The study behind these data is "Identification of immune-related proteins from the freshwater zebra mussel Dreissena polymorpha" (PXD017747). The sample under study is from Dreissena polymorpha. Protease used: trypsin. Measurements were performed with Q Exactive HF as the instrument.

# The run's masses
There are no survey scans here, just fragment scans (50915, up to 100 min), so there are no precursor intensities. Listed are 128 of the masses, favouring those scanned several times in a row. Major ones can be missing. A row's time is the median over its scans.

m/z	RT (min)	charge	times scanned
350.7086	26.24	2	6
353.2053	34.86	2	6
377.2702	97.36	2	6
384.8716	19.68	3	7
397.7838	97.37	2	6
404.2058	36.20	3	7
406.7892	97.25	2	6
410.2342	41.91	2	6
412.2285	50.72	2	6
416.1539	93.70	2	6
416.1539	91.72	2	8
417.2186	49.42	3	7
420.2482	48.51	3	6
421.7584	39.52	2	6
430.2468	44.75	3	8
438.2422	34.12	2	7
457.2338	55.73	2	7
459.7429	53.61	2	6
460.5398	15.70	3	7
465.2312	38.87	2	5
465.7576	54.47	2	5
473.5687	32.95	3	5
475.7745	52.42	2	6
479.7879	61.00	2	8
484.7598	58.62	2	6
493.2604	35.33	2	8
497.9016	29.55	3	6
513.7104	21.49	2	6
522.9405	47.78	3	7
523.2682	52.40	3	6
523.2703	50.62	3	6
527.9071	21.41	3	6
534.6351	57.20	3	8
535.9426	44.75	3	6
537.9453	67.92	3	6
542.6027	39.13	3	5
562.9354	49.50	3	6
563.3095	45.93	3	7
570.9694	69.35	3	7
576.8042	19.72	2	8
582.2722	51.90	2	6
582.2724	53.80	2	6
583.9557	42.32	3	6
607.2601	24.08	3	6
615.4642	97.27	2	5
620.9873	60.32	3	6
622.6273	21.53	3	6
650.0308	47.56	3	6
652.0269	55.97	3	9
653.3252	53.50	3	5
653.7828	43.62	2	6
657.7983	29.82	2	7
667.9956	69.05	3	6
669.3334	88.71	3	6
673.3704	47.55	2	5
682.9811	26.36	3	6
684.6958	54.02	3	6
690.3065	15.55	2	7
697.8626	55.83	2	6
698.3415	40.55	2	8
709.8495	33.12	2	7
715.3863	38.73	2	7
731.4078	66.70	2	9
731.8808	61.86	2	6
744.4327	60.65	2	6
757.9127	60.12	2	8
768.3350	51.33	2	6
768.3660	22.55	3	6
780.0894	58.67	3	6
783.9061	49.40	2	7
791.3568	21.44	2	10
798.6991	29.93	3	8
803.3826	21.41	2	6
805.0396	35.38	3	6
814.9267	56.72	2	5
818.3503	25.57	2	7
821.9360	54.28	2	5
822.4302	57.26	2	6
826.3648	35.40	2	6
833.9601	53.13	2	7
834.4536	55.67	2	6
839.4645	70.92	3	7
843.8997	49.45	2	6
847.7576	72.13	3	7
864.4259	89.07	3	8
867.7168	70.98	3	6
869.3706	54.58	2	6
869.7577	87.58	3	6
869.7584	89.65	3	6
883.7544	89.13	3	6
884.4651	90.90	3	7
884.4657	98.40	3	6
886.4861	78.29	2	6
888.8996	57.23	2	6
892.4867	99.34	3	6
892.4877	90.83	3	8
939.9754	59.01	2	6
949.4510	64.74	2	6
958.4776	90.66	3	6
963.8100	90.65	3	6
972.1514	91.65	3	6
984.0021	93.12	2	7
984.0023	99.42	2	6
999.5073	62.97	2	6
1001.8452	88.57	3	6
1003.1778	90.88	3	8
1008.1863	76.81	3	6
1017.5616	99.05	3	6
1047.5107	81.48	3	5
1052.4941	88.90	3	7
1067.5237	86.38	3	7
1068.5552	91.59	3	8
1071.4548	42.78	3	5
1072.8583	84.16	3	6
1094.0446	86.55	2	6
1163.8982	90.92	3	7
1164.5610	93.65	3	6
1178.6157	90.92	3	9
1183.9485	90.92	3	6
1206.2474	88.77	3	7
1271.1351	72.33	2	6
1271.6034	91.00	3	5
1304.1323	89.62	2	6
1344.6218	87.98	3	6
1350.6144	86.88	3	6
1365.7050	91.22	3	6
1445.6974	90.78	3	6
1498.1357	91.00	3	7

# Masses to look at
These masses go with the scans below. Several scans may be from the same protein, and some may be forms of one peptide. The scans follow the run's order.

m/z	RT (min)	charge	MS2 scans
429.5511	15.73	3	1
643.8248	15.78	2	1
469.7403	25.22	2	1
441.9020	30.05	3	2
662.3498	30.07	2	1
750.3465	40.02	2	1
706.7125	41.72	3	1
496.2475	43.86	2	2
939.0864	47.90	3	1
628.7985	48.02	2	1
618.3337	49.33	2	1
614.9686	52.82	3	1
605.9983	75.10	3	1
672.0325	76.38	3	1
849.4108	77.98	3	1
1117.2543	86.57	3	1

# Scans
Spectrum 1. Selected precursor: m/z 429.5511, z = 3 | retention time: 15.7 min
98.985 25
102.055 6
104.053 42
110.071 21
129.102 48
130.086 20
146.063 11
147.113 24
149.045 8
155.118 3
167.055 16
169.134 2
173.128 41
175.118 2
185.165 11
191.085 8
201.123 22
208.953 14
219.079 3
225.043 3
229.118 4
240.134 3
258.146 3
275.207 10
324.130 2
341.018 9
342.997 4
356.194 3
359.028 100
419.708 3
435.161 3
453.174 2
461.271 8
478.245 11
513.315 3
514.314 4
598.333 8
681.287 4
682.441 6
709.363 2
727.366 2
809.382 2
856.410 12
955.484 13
Shortlist:
  MSIVEEHGEKK (very strong, 99%)
From: Alpha-1,4 glucan phosphorylase (DPMN_089197, A0A9D4KVI1)
Ions assigned: E immonium = 102.06 | M immonium = 104.05 | H immonium = 110.07 | y1-H2O = 129.10 | y1-NH3 = 130.09 | y1 = 147.11 | a2 = 191.09 | b2 = 219.08 | y2 = 275.21 | int EHG = 324.13 | y7-H2O(2+) = 419.71 | int EEHG = 453.17 | y4 = 461.27 | y8(2+) = 478.25 | y5 = 598.33 | y6-H2O = 709.36 | y6 = 727.37 | y7 = 856.41 | y8 = 955.48

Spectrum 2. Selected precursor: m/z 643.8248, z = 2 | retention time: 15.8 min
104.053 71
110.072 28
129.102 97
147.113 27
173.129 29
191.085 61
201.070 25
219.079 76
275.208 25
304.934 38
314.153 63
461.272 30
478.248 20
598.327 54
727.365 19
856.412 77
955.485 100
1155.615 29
The same neutral mass as scan 1, in a different charge state and at about the same time. Recurring here: that scan's y1, y2, y4, y5, y6, y7, y8 and y8(2+).
Shortlist:
  MSIVEEHGEKK (very strong, 99%)
From: Alpha-1,4 glucan phosphorylase (DPMN_089197, A0A9D4KVI1)
Ions assigned: M immonium = 104.05 | H immonium = 110.07 | y1-H2O = 129.10 | y1 = 147.11 | a2 = 191.09 | b2-H2O = 201.07 | b2 = 219.08 | y2 = 275.21 | b3-H2O = 314.15 | y4 = 461.27 | y8(2+) = 478.25 | y5 = 598.33 | y6 = 727.37 | y7 = 856.41 | y8 = 955.49 | y10 = 1155.62

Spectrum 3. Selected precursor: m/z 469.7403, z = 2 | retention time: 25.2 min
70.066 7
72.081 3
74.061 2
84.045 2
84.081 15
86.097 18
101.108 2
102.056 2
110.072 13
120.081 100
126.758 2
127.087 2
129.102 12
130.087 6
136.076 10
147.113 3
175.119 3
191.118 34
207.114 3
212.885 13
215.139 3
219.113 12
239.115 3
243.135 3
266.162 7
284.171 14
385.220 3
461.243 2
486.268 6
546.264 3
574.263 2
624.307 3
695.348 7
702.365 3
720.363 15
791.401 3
Shortlist:
  FASFTTHK (very strong, 99%)
From: C-type lectin domain-containing protein (DPMN_100949, A0A9D4LK64)
Ions assigned: T immonium = 74.06 | K-NH3 immonium = 84.08 | K immonium = 101.11 | H immonium = 110.07 | F immonium = 120.08 | y1-H2O = 129.10 | y1-NH3 = 130.09 | y1 = 147.11 | a2 = 191.12 | b2 = 219.11 | int TH = 239.12 | y2-H2O = 266.16 | y2 = 284.17 | y3 = 385.22 | y4 = 486.27 | y6 = 720.36 | y7 = 791.40

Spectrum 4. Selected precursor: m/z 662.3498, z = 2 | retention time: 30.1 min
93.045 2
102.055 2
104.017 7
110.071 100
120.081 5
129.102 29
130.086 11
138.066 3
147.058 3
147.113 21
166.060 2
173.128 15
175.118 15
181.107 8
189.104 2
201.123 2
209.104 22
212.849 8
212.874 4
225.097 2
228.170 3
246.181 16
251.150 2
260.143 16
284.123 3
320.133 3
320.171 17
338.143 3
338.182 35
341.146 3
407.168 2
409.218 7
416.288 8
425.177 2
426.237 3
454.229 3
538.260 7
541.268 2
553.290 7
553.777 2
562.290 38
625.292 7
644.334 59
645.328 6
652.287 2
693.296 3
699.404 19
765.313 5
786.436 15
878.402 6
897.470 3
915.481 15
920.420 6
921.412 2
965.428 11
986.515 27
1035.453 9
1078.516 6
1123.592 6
Shortlist:
  SIHAESPGEGIVK (very strong, 99%)
From: UspA domain-containing protein (DPMN_016795, A0A9D4S5V4)
Ions assigned: E immonium = 102.06 | H immonium = 110.07 | y1-H2O = 129.10 | y1-NH3 = 130.09 | y1 = 147.11 | a2 = 173.13 | int HA-CO = 181.11 | b2 = 201.12 | int HA = 209.10 | y2-H2O = 228.17 | y2 = 246.18 | int IH = 251.15 | int PGE = 284.12 | int HAE-H2O = 320.13 | b3-H2O = 320.17 | int HAE = 338.14 | b3 = 338.18 | int PGEG = 341.15 | b4 = 409.22 | y4 = 416.29 | int HAES = 425.18 | int PGEGI = 454.23 | b5 = 538.26 | y11-H2O(2+) = 553.29 | y11-NH3(2+) = 553.78 | y11(2+) = 562.29 | b6 = 625.29 | y7 = 699.40 | y8 = 786.44 | y9-H2O = 897.47 | y9 = 915.48 | b10 = 965.43 | y10 = 986.52 | b11 = 1078.52

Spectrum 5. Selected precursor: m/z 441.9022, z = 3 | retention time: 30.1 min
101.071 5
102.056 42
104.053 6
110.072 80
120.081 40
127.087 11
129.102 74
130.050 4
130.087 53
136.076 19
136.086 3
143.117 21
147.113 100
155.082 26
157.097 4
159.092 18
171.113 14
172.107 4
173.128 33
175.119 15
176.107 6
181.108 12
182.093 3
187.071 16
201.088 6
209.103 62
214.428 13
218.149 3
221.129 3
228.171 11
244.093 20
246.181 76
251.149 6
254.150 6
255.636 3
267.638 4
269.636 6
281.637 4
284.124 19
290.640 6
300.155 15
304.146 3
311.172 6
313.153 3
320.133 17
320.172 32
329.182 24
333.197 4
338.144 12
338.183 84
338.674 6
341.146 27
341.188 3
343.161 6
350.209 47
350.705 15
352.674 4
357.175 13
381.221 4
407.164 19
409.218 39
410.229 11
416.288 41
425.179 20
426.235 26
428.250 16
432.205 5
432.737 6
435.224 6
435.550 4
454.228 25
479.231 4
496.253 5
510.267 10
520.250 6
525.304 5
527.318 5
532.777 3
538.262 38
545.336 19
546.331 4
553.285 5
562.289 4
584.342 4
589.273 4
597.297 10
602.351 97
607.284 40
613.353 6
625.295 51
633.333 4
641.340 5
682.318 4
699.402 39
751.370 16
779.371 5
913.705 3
The same neutral mass as scan 4, at another charge and at about the same time. The peaks in common include scan 4's b4, b5, b6, y1, y2, y4, y7 and y11(2+).
Shortlist:
  SIHAESPGEGIVK (very strong, 99%)
From: UspA domain-containing protein (DPMN_016795, A0A9D4S5V4)
Ions assigned: E immonium = 102.06 | H immonium = 110.07 | int PG-CO = 127.09 | y1-H2O = 129.10 | y1-NH3 = 130.09 | int GI-CO = 143.12 | y1 = 147.11 | int PG = 155.08 | int GI = 171.11 | a2 = 173.13 | int HA-CO = 181.11 | int GE = 187.07 | int AE = 201.09 | int HA = 209.10 | y2-H2O = 228.17 | int GEG = 244.09 | y2 = 246.18 | int IH = 251.15 | b5(2+) = 269.64 | int PGE = 284.12 | int EGI = 300.16 | b6-H2O(2+) = 304.15 | b6(2+) = 313.15 | int HAE-H2O = 320.13 | b3-H2O = 320.17 | int HAE = 338.14 | b3 = 338.18 | int PGEG = 341.15 | y7(2+) = 350.21 | b7-H2O(2+) = 352.67 | int GEGI = 357.18 | b4 = 409.22 | y4 = 416.29 | int HAES = 425.18 | int PGEGI = 454.23 | a5 = 510.27 | b5-H2O = 520.25 | y5-H2O = 527.32 | b5 = 538.26 | y5 = 545.34 | y11-H2O(2+) = 553.29 | y11(2+) = 562.29 | y6-H2O = 584.34 | a6 = 597.30 | y6 = 602.35 | b6-H2O = 607.28 | b6 = 625.30 | y7 = 699.40 | a8 = 751.37 | b8 = 779.37

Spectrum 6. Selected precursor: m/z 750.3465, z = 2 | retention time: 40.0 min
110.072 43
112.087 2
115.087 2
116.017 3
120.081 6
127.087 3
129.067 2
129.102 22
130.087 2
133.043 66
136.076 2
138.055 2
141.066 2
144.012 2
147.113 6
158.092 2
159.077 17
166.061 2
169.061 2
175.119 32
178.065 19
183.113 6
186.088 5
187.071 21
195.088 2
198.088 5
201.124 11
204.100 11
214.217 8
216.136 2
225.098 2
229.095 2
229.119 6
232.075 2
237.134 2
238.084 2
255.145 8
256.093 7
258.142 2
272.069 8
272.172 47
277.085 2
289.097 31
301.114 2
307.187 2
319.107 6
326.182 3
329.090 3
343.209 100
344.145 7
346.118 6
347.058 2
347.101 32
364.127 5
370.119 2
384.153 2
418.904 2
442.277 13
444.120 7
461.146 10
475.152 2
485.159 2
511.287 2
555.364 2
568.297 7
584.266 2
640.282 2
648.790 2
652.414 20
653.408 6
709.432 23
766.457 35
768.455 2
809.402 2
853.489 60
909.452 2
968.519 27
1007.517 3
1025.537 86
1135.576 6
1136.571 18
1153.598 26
Shortlist:
  DAC[+57.0215]QGDSGGPLVAPR (very strong, 99%)
From: Peptidase S1 domain-containing protein (DPMN_035488, A0A9D4M8W1)
Ions assigned: R-NH3 immonium = 112.09 | C(cam) immonium = 133.04 | y1-NH3 = 158.09 | a2 = 159.08 | b2-H2O = 169.06 | y1 = 175.12 | int QG = 186.09 | b2 = 187.07 | int AC[+57.0215] = 232.08 | y2-NH3 = 255.15 | y2 = 272.17 | int C[+57.0215]Q = 289.10 | int QGD = 301.11 | a3 = 319.11 | y3-NH3 = 326.18 | b3-H2O = 329.09 | y3 = 343.21 | int C[+57.0215]QG = 346.12 | b3 = 347.10 | y4 = 442.28 | int C[+57.0215]QGD = 461.15 | y5 = 555.36 | y12-H2O(2+) = 568.30 | y6 = 652.41 | y7 = 709.43 | y8 = 766.46 | y9 = 853.49 | y10 = 968.52 | y11-H2O = 1007.52 | y11 = 1025.54 | y12-H2O = 1135.58 | y12-NH3 = 1136.57 | y12 = 1153.60

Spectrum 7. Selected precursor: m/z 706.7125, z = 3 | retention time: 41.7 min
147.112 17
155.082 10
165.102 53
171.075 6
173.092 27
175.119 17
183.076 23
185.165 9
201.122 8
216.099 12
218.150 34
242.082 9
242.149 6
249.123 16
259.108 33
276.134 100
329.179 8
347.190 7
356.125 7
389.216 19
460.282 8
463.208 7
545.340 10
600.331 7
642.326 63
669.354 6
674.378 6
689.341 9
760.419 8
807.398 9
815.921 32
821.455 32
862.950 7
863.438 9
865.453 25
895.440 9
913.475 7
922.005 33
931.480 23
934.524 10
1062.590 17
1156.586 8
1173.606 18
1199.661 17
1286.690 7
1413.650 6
Shortlist:
  FQLVNTEINKNKNDIEAK (very strong, 99%)
From: C-type lectin domain-containing protein (DPMN_100949, A0A9D4LK64)
Ions assigned: y1 = 147.11 | y2-NH3 = 201.12 | y2 = 218.15 | int QL = 242.15 | b2-NH3 = 259.11 | b2 = 276.13 | y3-H2O = 329.18 | y3 = 347.19 | b3 = 389.22 | y4 = 460.28 | b11-H2O(2+) = 642.33 | y6 = 689.34 | y14-NH3(2+) = 807.40 | y14(2+) = 815.92 | y15(2+) = 865.45 | y8-H2O = 913.48 | y16(2+) = 922.01 | y8 = 931.48 | y10-NH3 = 1156.59 | y10 = 1173.61 | y11 = 1286.69

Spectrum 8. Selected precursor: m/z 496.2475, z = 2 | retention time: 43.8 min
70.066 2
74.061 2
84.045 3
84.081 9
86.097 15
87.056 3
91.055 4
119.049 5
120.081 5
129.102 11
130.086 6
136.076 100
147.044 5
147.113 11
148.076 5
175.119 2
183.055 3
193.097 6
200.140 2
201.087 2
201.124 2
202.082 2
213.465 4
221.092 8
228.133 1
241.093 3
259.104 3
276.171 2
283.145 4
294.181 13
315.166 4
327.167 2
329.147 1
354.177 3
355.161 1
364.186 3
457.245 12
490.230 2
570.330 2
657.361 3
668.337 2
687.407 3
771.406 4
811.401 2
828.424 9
Shortlist:
  YGNSIYFK (very strong, 99%)
From: C-type lectin domain-containing protein (DPMN_100949, A0A9D4LK64)
Ions assigned: K-NH3 immonium = 84.08 | L/I immonium = 86.10 | N immonium = 87.06 | F immonium = 120.08 | y1-H2O = 129.10 | y1-NH3 = 130.09 | Y immonium = 136.08 | y1 = 147.11 | a2 = 193.10 | int SI = 201.12 | int NS = 202.08 | b2 = 221.09 | int GNS-H2O = 241.09 | int GNS = 259.10 | y2-H2O = 276.17 | y2 = 294.18 | int NSI = 315.17 | int SIY = 364.19 | y3 = 457.25 | y4 = 570.33 | y5 = 657.36 | y6 = 771.41 | y7-NH3 = 811.40 | y7 = 828.42

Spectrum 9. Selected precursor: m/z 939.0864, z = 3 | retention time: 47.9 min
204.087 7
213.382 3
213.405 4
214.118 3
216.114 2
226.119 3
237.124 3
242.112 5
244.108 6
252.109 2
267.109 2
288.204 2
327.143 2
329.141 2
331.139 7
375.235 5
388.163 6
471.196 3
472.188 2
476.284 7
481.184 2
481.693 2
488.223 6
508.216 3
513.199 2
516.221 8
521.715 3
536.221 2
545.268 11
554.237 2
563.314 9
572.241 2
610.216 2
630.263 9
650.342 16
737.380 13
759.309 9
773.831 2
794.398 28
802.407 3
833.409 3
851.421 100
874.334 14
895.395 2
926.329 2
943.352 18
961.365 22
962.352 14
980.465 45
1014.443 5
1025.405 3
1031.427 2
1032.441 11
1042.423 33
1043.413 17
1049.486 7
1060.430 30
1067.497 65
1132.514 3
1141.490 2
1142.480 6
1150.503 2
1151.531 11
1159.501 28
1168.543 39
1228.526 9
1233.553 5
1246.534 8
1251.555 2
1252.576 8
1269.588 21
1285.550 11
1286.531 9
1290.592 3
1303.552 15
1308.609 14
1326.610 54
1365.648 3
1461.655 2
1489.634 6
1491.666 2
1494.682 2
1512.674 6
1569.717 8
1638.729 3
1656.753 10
Shortlist:
  TYNHNEDSVVSGWGTTSEGGSSSTSLR (very strong, 99%)
From: Peptidase S1 domain-containing protein (DPMN_035488, A0A9D4M8W1)
Ions assigned: int GW-CO = 216.11 | a2 = 237.12 | int GW = 244.11 | int NH = 252.11 | y2 = 288.20 | int SGW = 331.14 | y3 = 375.24 | int SGWG = 388.16 | b8-H2O(2+) = 472.19 | y4 = 476.28 | b8(2+) = 481.18 | a4 = 488.22 | b4 = 516.22 | b9-H2O(2+) = 521.72 | y5 = 563.31 | b5 = 630.26 | y6 = 650.34 | y7 = 737.38 | b6 = 759.31 | b14(2+) = 773.83 | y8 = 794.40 | y9-H2O = 833.41 | y9 = 851.42 | b7 = 874.33 | b8-H2O = 943.35 | b8 = 961.37 | y10 = 980.47 | b20-NH3(2+) = 1031.43 | a9 = 1032.44 | b9-H2O = 1042.42 | b9-NH3 = 1043.41 | y11-H2O = 1049.49 | b9 = 1060.43 | y11 = 1067.50 | b10-H2O = 1141.49 | b10-NH3 = 1142.48 | y23(2+) = 1150.50 | y12-NH3 = 1151.53 | b10 = 1159.50 | y12 = 1168.54 | b11-H2O = 1228.53 | b11 = 1246.53 | y13-NH3 = 1252.58 | y13 = 1269.59 | b12-H2O = 1285.55 | b12-NH3 = 1286.53 | b12 = 1303.55 | y14-H2O = 1308.61 | y14 = 1326.61 | b13 = 1489.63 | y15-H2O = 1494.68 | y15 = 1512.67 | y16 = 1569.72 | y17-H2O = 1638.73 | y17 = 1656.75

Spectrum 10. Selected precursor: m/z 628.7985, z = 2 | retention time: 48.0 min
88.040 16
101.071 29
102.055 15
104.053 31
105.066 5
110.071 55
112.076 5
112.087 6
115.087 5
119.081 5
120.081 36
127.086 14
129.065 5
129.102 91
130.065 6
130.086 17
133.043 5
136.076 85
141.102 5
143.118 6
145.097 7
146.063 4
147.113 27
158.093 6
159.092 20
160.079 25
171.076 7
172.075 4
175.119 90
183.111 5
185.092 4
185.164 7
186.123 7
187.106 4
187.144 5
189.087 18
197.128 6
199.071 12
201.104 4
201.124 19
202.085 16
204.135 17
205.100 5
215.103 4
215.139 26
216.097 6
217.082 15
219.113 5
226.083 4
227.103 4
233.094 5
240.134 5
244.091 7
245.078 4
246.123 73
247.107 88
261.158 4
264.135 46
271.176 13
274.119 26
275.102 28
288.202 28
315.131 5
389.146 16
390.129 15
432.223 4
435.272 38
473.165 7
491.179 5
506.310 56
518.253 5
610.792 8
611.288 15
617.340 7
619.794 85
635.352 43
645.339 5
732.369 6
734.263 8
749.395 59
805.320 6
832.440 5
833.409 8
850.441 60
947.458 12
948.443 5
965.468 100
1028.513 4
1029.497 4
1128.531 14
Shortlist:
  QYDTNEAFLR (very strong, 99%)
From: Alpha-1,4 glucan phosphorylase (DPMN_089197, A0A9D4KVI1)
Ions assigned: D immonium = 88.04 | a1 = 101.07 | E immonium = 102.06 | R-NH3 immonium = 112.09 | F immonium = 120.08 | Y immonium = 136.08 | y1-NH3 = 158.09 | y1 = 175.12 | int DT-CO = 189.09 | int DT-H2O = 199.07 | int TN = 216.10 | int DT = 217.08 | int AF = 219.11 | int NE-H2O = 226.08 | int NE = 244.09 | int FL = 261.16 | a2 = 264.14 | y2-NH3 = 271.18 | b2-H2O = 274.12 | b2-NH3 = 275.10 | y2 = 288.20 | int NEA = 315.13 | b3-H2O = 389.15 | b3-NH3 = 390.13 | y3 = 435.27 | b4-NH3 = 491.18 | y4 = 506.31 | y5-H2O = 617.34 | prec-H2O(2+) = 619.79 | y5 = 635.35 | y6-NH3 = 732.37 | b6-NH3 = 734.26 | y6 = 749.40 | y7-NH3 = 833.41 | y7 = 850.44 | y8-H2O = 947.46 | y8-NH3 = 948.44 | y8 = 965.47 | y9 = 1128.53

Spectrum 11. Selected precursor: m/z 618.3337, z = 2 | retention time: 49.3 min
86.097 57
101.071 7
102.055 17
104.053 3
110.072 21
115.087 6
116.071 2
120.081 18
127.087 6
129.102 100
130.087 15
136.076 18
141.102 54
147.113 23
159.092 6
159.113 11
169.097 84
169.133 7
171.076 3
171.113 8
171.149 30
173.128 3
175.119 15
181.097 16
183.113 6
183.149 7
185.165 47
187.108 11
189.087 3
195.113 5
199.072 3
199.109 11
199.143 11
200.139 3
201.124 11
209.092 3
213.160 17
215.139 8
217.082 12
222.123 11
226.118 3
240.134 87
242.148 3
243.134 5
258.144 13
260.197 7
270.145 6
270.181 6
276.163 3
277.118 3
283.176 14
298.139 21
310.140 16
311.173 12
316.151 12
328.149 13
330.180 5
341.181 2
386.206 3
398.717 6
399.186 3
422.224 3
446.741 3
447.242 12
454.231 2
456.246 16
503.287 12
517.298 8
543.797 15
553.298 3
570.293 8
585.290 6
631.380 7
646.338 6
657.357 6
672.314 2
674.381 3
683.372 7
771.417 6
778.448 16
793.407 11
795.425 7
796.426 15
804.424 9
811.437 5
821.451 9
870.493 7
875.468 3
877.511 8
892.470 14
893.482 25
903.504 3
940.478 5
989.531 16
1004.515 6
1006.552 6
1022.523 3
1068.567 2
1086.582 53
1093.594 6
Shortlist:
  VSEVFK[+43.0058]DQLK (strong, 90%)
From: Alpha-1,4 glucan phosphorylase (DPMN_089197, A0A9D4KVI1)
Ions assigned: L/I immonium = 86.10 | Q immonium = 101.07 | E immonium = 102.06 | F immonium = 120.08 | y1-H2O = 129.10 | y1-NH3 = 130.09 | y1 = 147.11 | a2 = 159.11 | b2-H2O = 169.10 | b2 = 187.11 | y2 = 260.20 | b3-H2O = 298.14 | b3 = 316.15 | y4 = 503.29 | y5-NH3 = 657.36 | y5 = 674.38 | y6-NH3 = 804.42 | y6 = 821.45

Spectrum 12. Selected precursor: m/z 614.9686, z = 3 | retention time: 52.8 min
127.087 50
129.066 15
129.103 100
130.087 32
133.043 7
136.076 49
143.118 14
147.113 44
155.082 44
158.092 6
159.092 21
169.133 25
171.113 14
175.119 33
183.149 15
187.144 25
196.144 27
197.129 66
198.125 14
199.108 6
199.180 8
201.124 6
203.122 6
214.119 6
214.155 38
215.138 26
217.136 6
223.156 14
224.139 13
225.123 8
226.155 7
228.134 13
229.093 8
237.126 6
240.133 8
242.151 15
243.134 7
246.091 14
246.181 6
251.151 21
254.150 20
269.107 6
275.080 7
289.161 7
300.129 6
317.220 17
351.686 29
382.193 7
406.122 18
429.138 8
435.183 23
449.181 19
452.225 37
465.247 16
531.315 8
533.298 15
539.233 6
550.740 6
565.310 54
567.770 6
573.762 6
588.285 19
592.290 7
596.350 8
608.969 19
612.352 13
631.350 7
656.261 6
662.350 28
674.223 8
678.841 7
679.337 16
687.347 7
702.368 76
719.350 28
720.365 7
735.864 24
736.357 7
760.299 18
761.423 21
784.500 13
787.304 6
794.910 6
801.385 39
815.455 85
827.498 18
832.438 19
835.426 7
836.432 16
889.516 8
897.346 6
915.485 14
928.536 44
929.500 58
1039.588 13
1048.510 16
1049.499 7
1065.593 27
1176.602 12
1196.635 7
Shortlist:
  QLMNC[+57.0215]MHIIHLYNR (very strong, 99%)
From: Alpha-1,4 glucan phosphorylase (DPMN_089197, A0A9D4KVI1)
Ions assigned: C(cam) immonium = 133.04 | Y immonium = 136.08 | y1-NH3 = 158.09 | y1 = 175.12 | a2 = 214.16 | b2-H2O = 224.14 | b2-NH3 = 225.12 | b2 = 242.15 | y2 = 289.16 | y5(2+) = 351.69 | int MHI = 382.19 | int MNC[+57.0215] = 406.12 | int C[+57.0215]MH = 429.14 | b7-H2O(2+) = 449.18 | y3 = 452.23 | y8(2+) = 533.30 | y4 = 565.31 | prec-H2O(3+) = 608.97 | y10(2+) = 678.84 | b11-H2O(2+) = 687.35 | y5 = 702.37 | y11(2+) = 735.86 | b6-H2O = 760.30 | y12(2+) = 801.39 | y6 = 815.46 | b7-H2O = 897.35 | y7 = 928.54 | y8 = 1065.59 | y9 = 1196.64

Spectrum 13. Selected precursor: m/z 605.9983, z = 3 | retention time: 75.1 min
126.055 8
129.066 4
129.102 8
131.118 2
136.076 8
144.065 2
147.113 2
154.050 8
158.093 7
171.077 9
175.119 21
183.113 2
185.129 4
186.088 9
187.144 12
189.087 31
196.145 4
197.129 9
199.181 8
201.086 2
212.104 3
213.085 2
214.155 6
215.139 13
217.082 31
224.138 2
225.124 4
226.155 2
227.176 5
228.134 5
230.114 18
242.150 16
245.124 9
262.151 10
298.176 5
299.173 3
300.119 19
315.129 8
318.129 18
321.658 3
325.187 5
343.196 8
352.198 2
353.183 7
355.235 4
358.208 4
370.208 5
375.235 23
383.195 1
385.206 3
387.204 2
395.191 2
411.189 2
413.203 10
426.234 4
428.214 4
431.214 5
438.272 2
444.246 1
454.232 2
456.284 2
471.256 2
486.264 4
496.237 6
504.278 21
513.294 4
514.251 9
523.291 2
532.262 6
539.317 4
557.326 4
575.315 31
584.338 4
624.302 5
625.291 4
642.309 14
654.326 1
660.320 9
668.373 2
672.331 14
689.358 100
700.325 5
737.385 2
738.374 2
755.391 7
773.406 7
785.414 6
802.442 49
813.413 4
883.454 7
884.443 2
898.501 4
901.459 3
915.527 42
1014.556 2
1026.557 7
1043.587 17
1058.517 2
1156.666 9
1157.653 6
Shortlist:
  SETLTQLQLINAEIN[+0.9840]K (strong, 95%)
From: C-type lectin domain-containing protein (DPMN_100949, A0A9D4LK64)
Ions assigned: y1-H2O = 129.10 | y1 = 147.11 | int NA-CO = 158.09 | int NA = 186.09 | int TL-CO = 187.14 | a2 = 189.09 | int TL-H2O = 197.13 | int LI-CO = 199.18 | int AE = 201.09 | int TQ-H2O = 212.10 | int QL-CO = 214.16 | int TL = 215.14 | b2 = 217.08 | int LI = 227.18 | int IN = 228.13 | int TQ = 230.11 | int QL = 242.15 | int INA = 299.17 | b3-H2O = 300.12 | int NAE = 315.13 | b3 = 318.13 | int LTQ-H2O = 325.19 | int LTQ = 343.20 | int LQL = 355.24 | int QLQ = 370.21 | b4-H2O = 413.20 | int INAE = 428.21 | b4 = 431.21 | int TLTQ = 444.25 | int LTQL = 456.28 | int TQLQ = 471.26 | y4-H2O = 486.26 | y9-H2O(2+) = 513.29 | b5-H2O = 514.25 | b5 = 532.26 | y5 = 575.32 | b6-H2O = 642.31 | b6 = 660.32 | y6-NH3 = 672.33 | y6 = 689.36 | b7-H2O = 755.39 | b7 = 773.41 | y7-NH3 = 785.41 | y7 = 802.44 | b8-H2O = 883.45 | b8-NH3 = 884.44 | y8-NH3 = 898.50 | b8 = 901.46 | y8 = 915.53 | b9 = 1014.56 | y9-NH3 = 1026.56 | y9 = 1043.59 | y10 = 1156.67

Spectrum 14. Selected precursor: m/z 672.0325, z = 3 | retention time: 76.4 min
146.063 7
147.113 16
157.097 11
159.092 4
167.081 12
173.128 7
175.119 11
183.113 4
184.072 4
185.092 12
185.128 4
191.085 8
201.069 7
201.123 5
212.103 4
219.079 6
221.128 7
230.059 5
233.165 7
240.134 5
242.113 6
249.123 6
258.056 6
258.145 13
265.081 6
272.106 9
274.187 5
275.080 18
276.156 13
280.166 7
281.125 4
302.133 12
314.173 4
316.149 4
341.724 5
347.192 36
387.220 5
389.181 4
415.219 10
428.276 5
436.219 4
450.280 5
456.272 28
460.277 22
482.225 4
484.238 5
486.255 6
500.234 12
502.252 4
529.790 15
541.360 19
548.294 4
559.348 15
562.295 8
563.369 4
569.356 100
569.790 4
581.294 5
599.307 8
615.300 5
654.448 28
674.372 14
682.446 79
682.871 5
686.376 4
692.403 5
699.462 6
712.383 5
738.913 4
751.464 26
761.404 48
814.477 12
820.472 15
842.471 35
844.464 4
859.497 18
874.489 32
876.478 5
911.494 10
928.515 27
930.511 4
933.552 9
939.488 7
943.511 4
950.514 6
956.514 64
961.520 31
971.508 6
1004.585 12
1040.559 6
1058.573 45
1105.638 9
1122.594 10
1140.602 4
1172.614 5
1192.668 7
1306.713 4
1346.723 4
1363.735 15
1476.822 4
Shortlist:
  RWLLLC[+57.0215]NPSLSDVIAEK (very strong, 99%)
From: Alpha-1,4 glucan phosphorylase (DPMN_089197, A0A9D4KVI1)
Ions assigned: y1 = 147.11 | int PS-CO = 157.10 | W immonium = 159.09 | int PS-H2O = 167.08 | int SL-CO = 173.13 | int SL-H2O = 183.11 | int PS = 185.09 | int IA = 185.13 | int SL = 201.12 | int NP = 212.10 | y2-H2O = 258.15 | int C[+57.0215]N = 275.08 | y2 = 276.16 | int SDV = 302.13 | int IAE = 314.17 | int LSD = 316.15 | b5(2+) = 341.72 | y3 = 347.19 | int LSDV = 415.22 | a3 = 428.28 | b3 = 456.27 | y4 = 460.28 | int PSLSD = 500.23 | y10(2+) = 529.79 | a4 = 541.36 | y5 = 559.35 | b9-NH3(2+) = 562.30 | b4 = 569.36 | int PSLSDV = 599.31 | a5 = 654.45 | y6 = 674.37 | b5 = 682.45 | y7 = 761.40 | a6 = 814.48 | b6 = 842.47 | y8 = 874.49 | a7 = 928.52 | b7-NH3 = 939.49 | y9-H2O = 943.51 | b7 = 956.51 | y9 = 961.52 | y10-H2O = 1040.56 | y10 = 1058.57 | b9-H2O = 1122.59 | b9 = 1140.60 | y11 = 1172.61
Likely co-fragmented peptide: MSATFIGNSTAIQELFKR (3+), giving y1 = 175.12 | b2 = 219.08 | y3 = 450.28 | y4 = 563.37 | y6 = 820.47 | y7 = 933.55 | y8 = 1004.59 | y9 = 1105.64 | y10 = 1192.67 | y11 = 1306.71 | y12 = 1363.74 | y13 = 1476.82

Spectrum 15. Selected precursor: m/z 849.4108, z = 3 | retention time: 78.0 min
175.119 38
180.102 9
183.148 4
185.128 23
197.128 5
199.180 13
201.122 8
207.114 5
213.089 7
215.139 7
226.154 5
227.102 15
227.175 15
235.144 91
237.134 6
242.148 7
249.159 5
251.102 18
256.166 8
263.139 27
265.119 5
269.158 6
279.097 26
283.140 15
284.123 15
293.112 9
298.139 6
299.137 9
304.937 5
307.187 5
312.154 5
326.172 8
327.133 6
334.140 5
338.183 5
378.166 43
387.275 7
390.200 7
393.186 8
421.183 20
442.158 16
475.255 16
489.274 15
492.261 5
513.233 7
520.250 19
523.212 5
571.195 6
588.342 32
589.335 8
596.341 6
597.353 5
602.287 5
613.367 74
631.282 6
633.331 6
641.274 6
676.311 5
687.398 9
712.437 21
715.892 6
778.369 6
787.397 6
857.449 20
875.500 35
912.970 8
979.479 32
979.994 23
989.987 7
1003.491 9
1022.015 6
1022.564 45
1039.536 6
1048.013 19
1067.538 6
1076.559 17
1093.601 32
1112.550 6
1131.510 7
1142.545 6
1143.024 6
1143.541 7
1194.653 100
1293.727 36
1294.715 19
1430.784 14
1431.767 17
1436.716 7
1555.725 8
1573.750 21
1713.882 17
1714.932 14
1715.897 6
Shortlist:
  VYDYYEPADHVTAFYVPEVLR (very strong, 99%)
From: CD109 antigen (DPMN_116580, A0A9D4QU28)
Ions assigned: y1 = 175.12 | int VP = 197.13 | int VT = 201.12 | int EP = 227.10 | a2 = 235.14 | int HV = 237.13 | int YD-CO = 251.10 | b2 = 263.14 | int YE-CO = 265.12 | int YD = 279.10 | int PAD = 284.12 | int YE = 293.11 | int EPA = 298.14 | int YY-CO = 299.14 | y5(2+) = 307.19 | int VPE = 326.17 | int YY = 327.13 | int HVT = 338.18 | b3 = 378.17 | y3 = 387.28 | int PADH = 421.18 | int YDY = 442.16 | int PADHV = 520.25 | b4-H2O = 523.21 | y5-NH3 = 596.34 | y5 = 613.37 | y6 = 712.44 | y12(2+) = 715.89 | y15(2+) = 857.45 | y7 = 875.50 | y16-H2O(2+) = 912.97 | y17(2+) = 1003.49 | y8 = 1022.56 | y9 = 1093.60 | y19(2+) = 1142.55 | y10 = 1194.65 | y11 = 1293.73 | y12 = 1430.78 | y15 = 1713.88

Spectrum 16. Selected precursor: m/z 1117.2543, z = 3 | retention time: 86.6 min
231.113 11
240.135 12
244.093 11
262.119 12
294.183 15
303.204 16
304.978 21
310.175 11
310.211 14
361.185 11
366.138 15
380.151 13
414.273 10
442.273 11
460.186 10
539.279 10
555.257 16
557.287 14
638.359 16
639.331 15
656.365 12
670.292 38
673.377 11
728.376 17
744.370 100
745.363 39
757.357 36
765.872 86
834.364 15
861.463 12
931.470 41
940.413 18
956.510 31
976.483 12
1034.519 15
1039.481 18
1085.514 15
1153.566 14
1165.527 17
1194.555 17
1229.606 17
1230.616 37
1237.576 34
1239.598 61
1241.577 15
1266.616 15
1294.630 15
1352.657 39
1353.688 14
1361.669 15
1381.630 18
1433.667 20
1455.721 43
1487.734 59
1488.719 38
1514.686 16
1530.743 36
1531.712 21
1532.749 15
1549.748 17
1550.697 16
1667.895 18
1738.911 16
Shortlist:
  RWLLLC[+57.0215]NPSLSDVIAEKIGEEWVTDLYK as its M+2 isotope (strong, 90%)
From: Alpha-1,4 glucan phosphorylase (DPMN_089197, A0A9D4KVI1)
Ions assigned: y2 = 310.18 | y6-NH3(2+) = 361.19 | y5 = 639.33 | b12(2+) = 728.38 | b15-NH3(2+) = 861.46 | b7 = 956.51 | y9-NH3 = 1165.53 | y10 = 1239.60 | y11 = 1352.66 | b12 = 1455.72 | b14 = 1667.90 | b15 = 1738.91

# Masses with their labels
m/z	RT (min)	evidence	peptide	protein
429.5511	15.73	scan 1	MSIVEEHGEKK	Alpha-1,4 glucan phosphorylase (A0A9D4KVI1)
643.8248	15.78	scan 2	MSIVEEHGEKK	Alpha-1,4 glucan phosphorylase (A0A9D4KVI1)
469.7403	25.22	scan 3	FASFTTHK	C-type lectin domain-containing protein (A0A9D4LK64)
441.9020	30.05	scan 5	SIHAESPGEGIVK	UspA domain-containing protein (A0A9D4S5V4)
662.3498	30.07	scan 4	SIHAESPGEGIVK	UspA domain-containing protein (A0A9D4S5V4)
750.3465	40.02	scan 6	DAC[+57.0215]QGDSGGPLVAPR	Peptidase S1 domain-containing protein (A0A9D4M8W1)
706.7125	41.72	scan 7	FQLVNTEINKNKNDIEAK	C-type lectin domain-containing protein (A0A9D4LK64)
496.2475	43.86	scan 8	YGNSIYFK	C-type lectin domain-containing protein (A0A9D4LK64)
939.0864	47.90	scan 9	TYNHNEDSVVSGWGTTSEGGSSSTSLR	Peptidase S1 domain-containing protein (A0A9D4M8W1)
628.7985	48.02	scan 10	QYDTNEAFLR	Alpha-1,4 glucan phosphorylase (A0A9D4KVI1)
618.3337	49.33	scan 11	VSEVFK[+43.0058]DQLK	Alpha-1,4 glucan phosphorylase (A0A9D4KVI1)
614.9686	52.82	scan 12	QLMNC[+57.0215]MHIIHLYNR	Alpha-1,4 glucan phosphorylase (A0A9D4KVI1)
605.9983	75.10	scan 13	SETLTQLQLINAEIN[+0.9840]K	C-type lectin domain-containing protein (A0A9D4LK64)
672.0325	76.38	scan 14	RWLLLC[+57.0215]NPSLSDVIAEK	Alpha-1,4 glucan phosphorylase (A0A9D4KVI1)
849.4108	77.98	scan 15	VYDYYEPADHVTAFYVPEVLR	CD109 antigen (A0A9D4QU28)
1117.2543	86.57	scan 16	RWLLLC[+57.0215]NPSLSDVIAEKIGEEWVTDLYK as its M+2 isotope	Alpha-1,4 glucan phosphorylase (A0A9D4KVI1)

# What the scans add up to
- Scans 1, 2, 10, 11, 12, 14 and 16: 6 peptides of Alpha-1,4 glucan phosphorylase (DPMN_089197, A0A9D4KVI1). These scans cover residues 348-358, 410-437, 443-452, 496-509 and 707-716 of its 774 residues.
- Scans 3, 7, 8 and 13: 4 peptides of C-type lectin domain-containing protein (DPMN_100949, A0A9D4LK64). These scans cover residues 135-150, 187-204 and 227-242 of its 367 residues.
- Scans 6 and 9: 2 peptides of Peptidase S1 domain-containing protein (DPMN_035488, A0A9D4M8W1). These scans cover residues 154-180 and 214-228 of its 267 residues.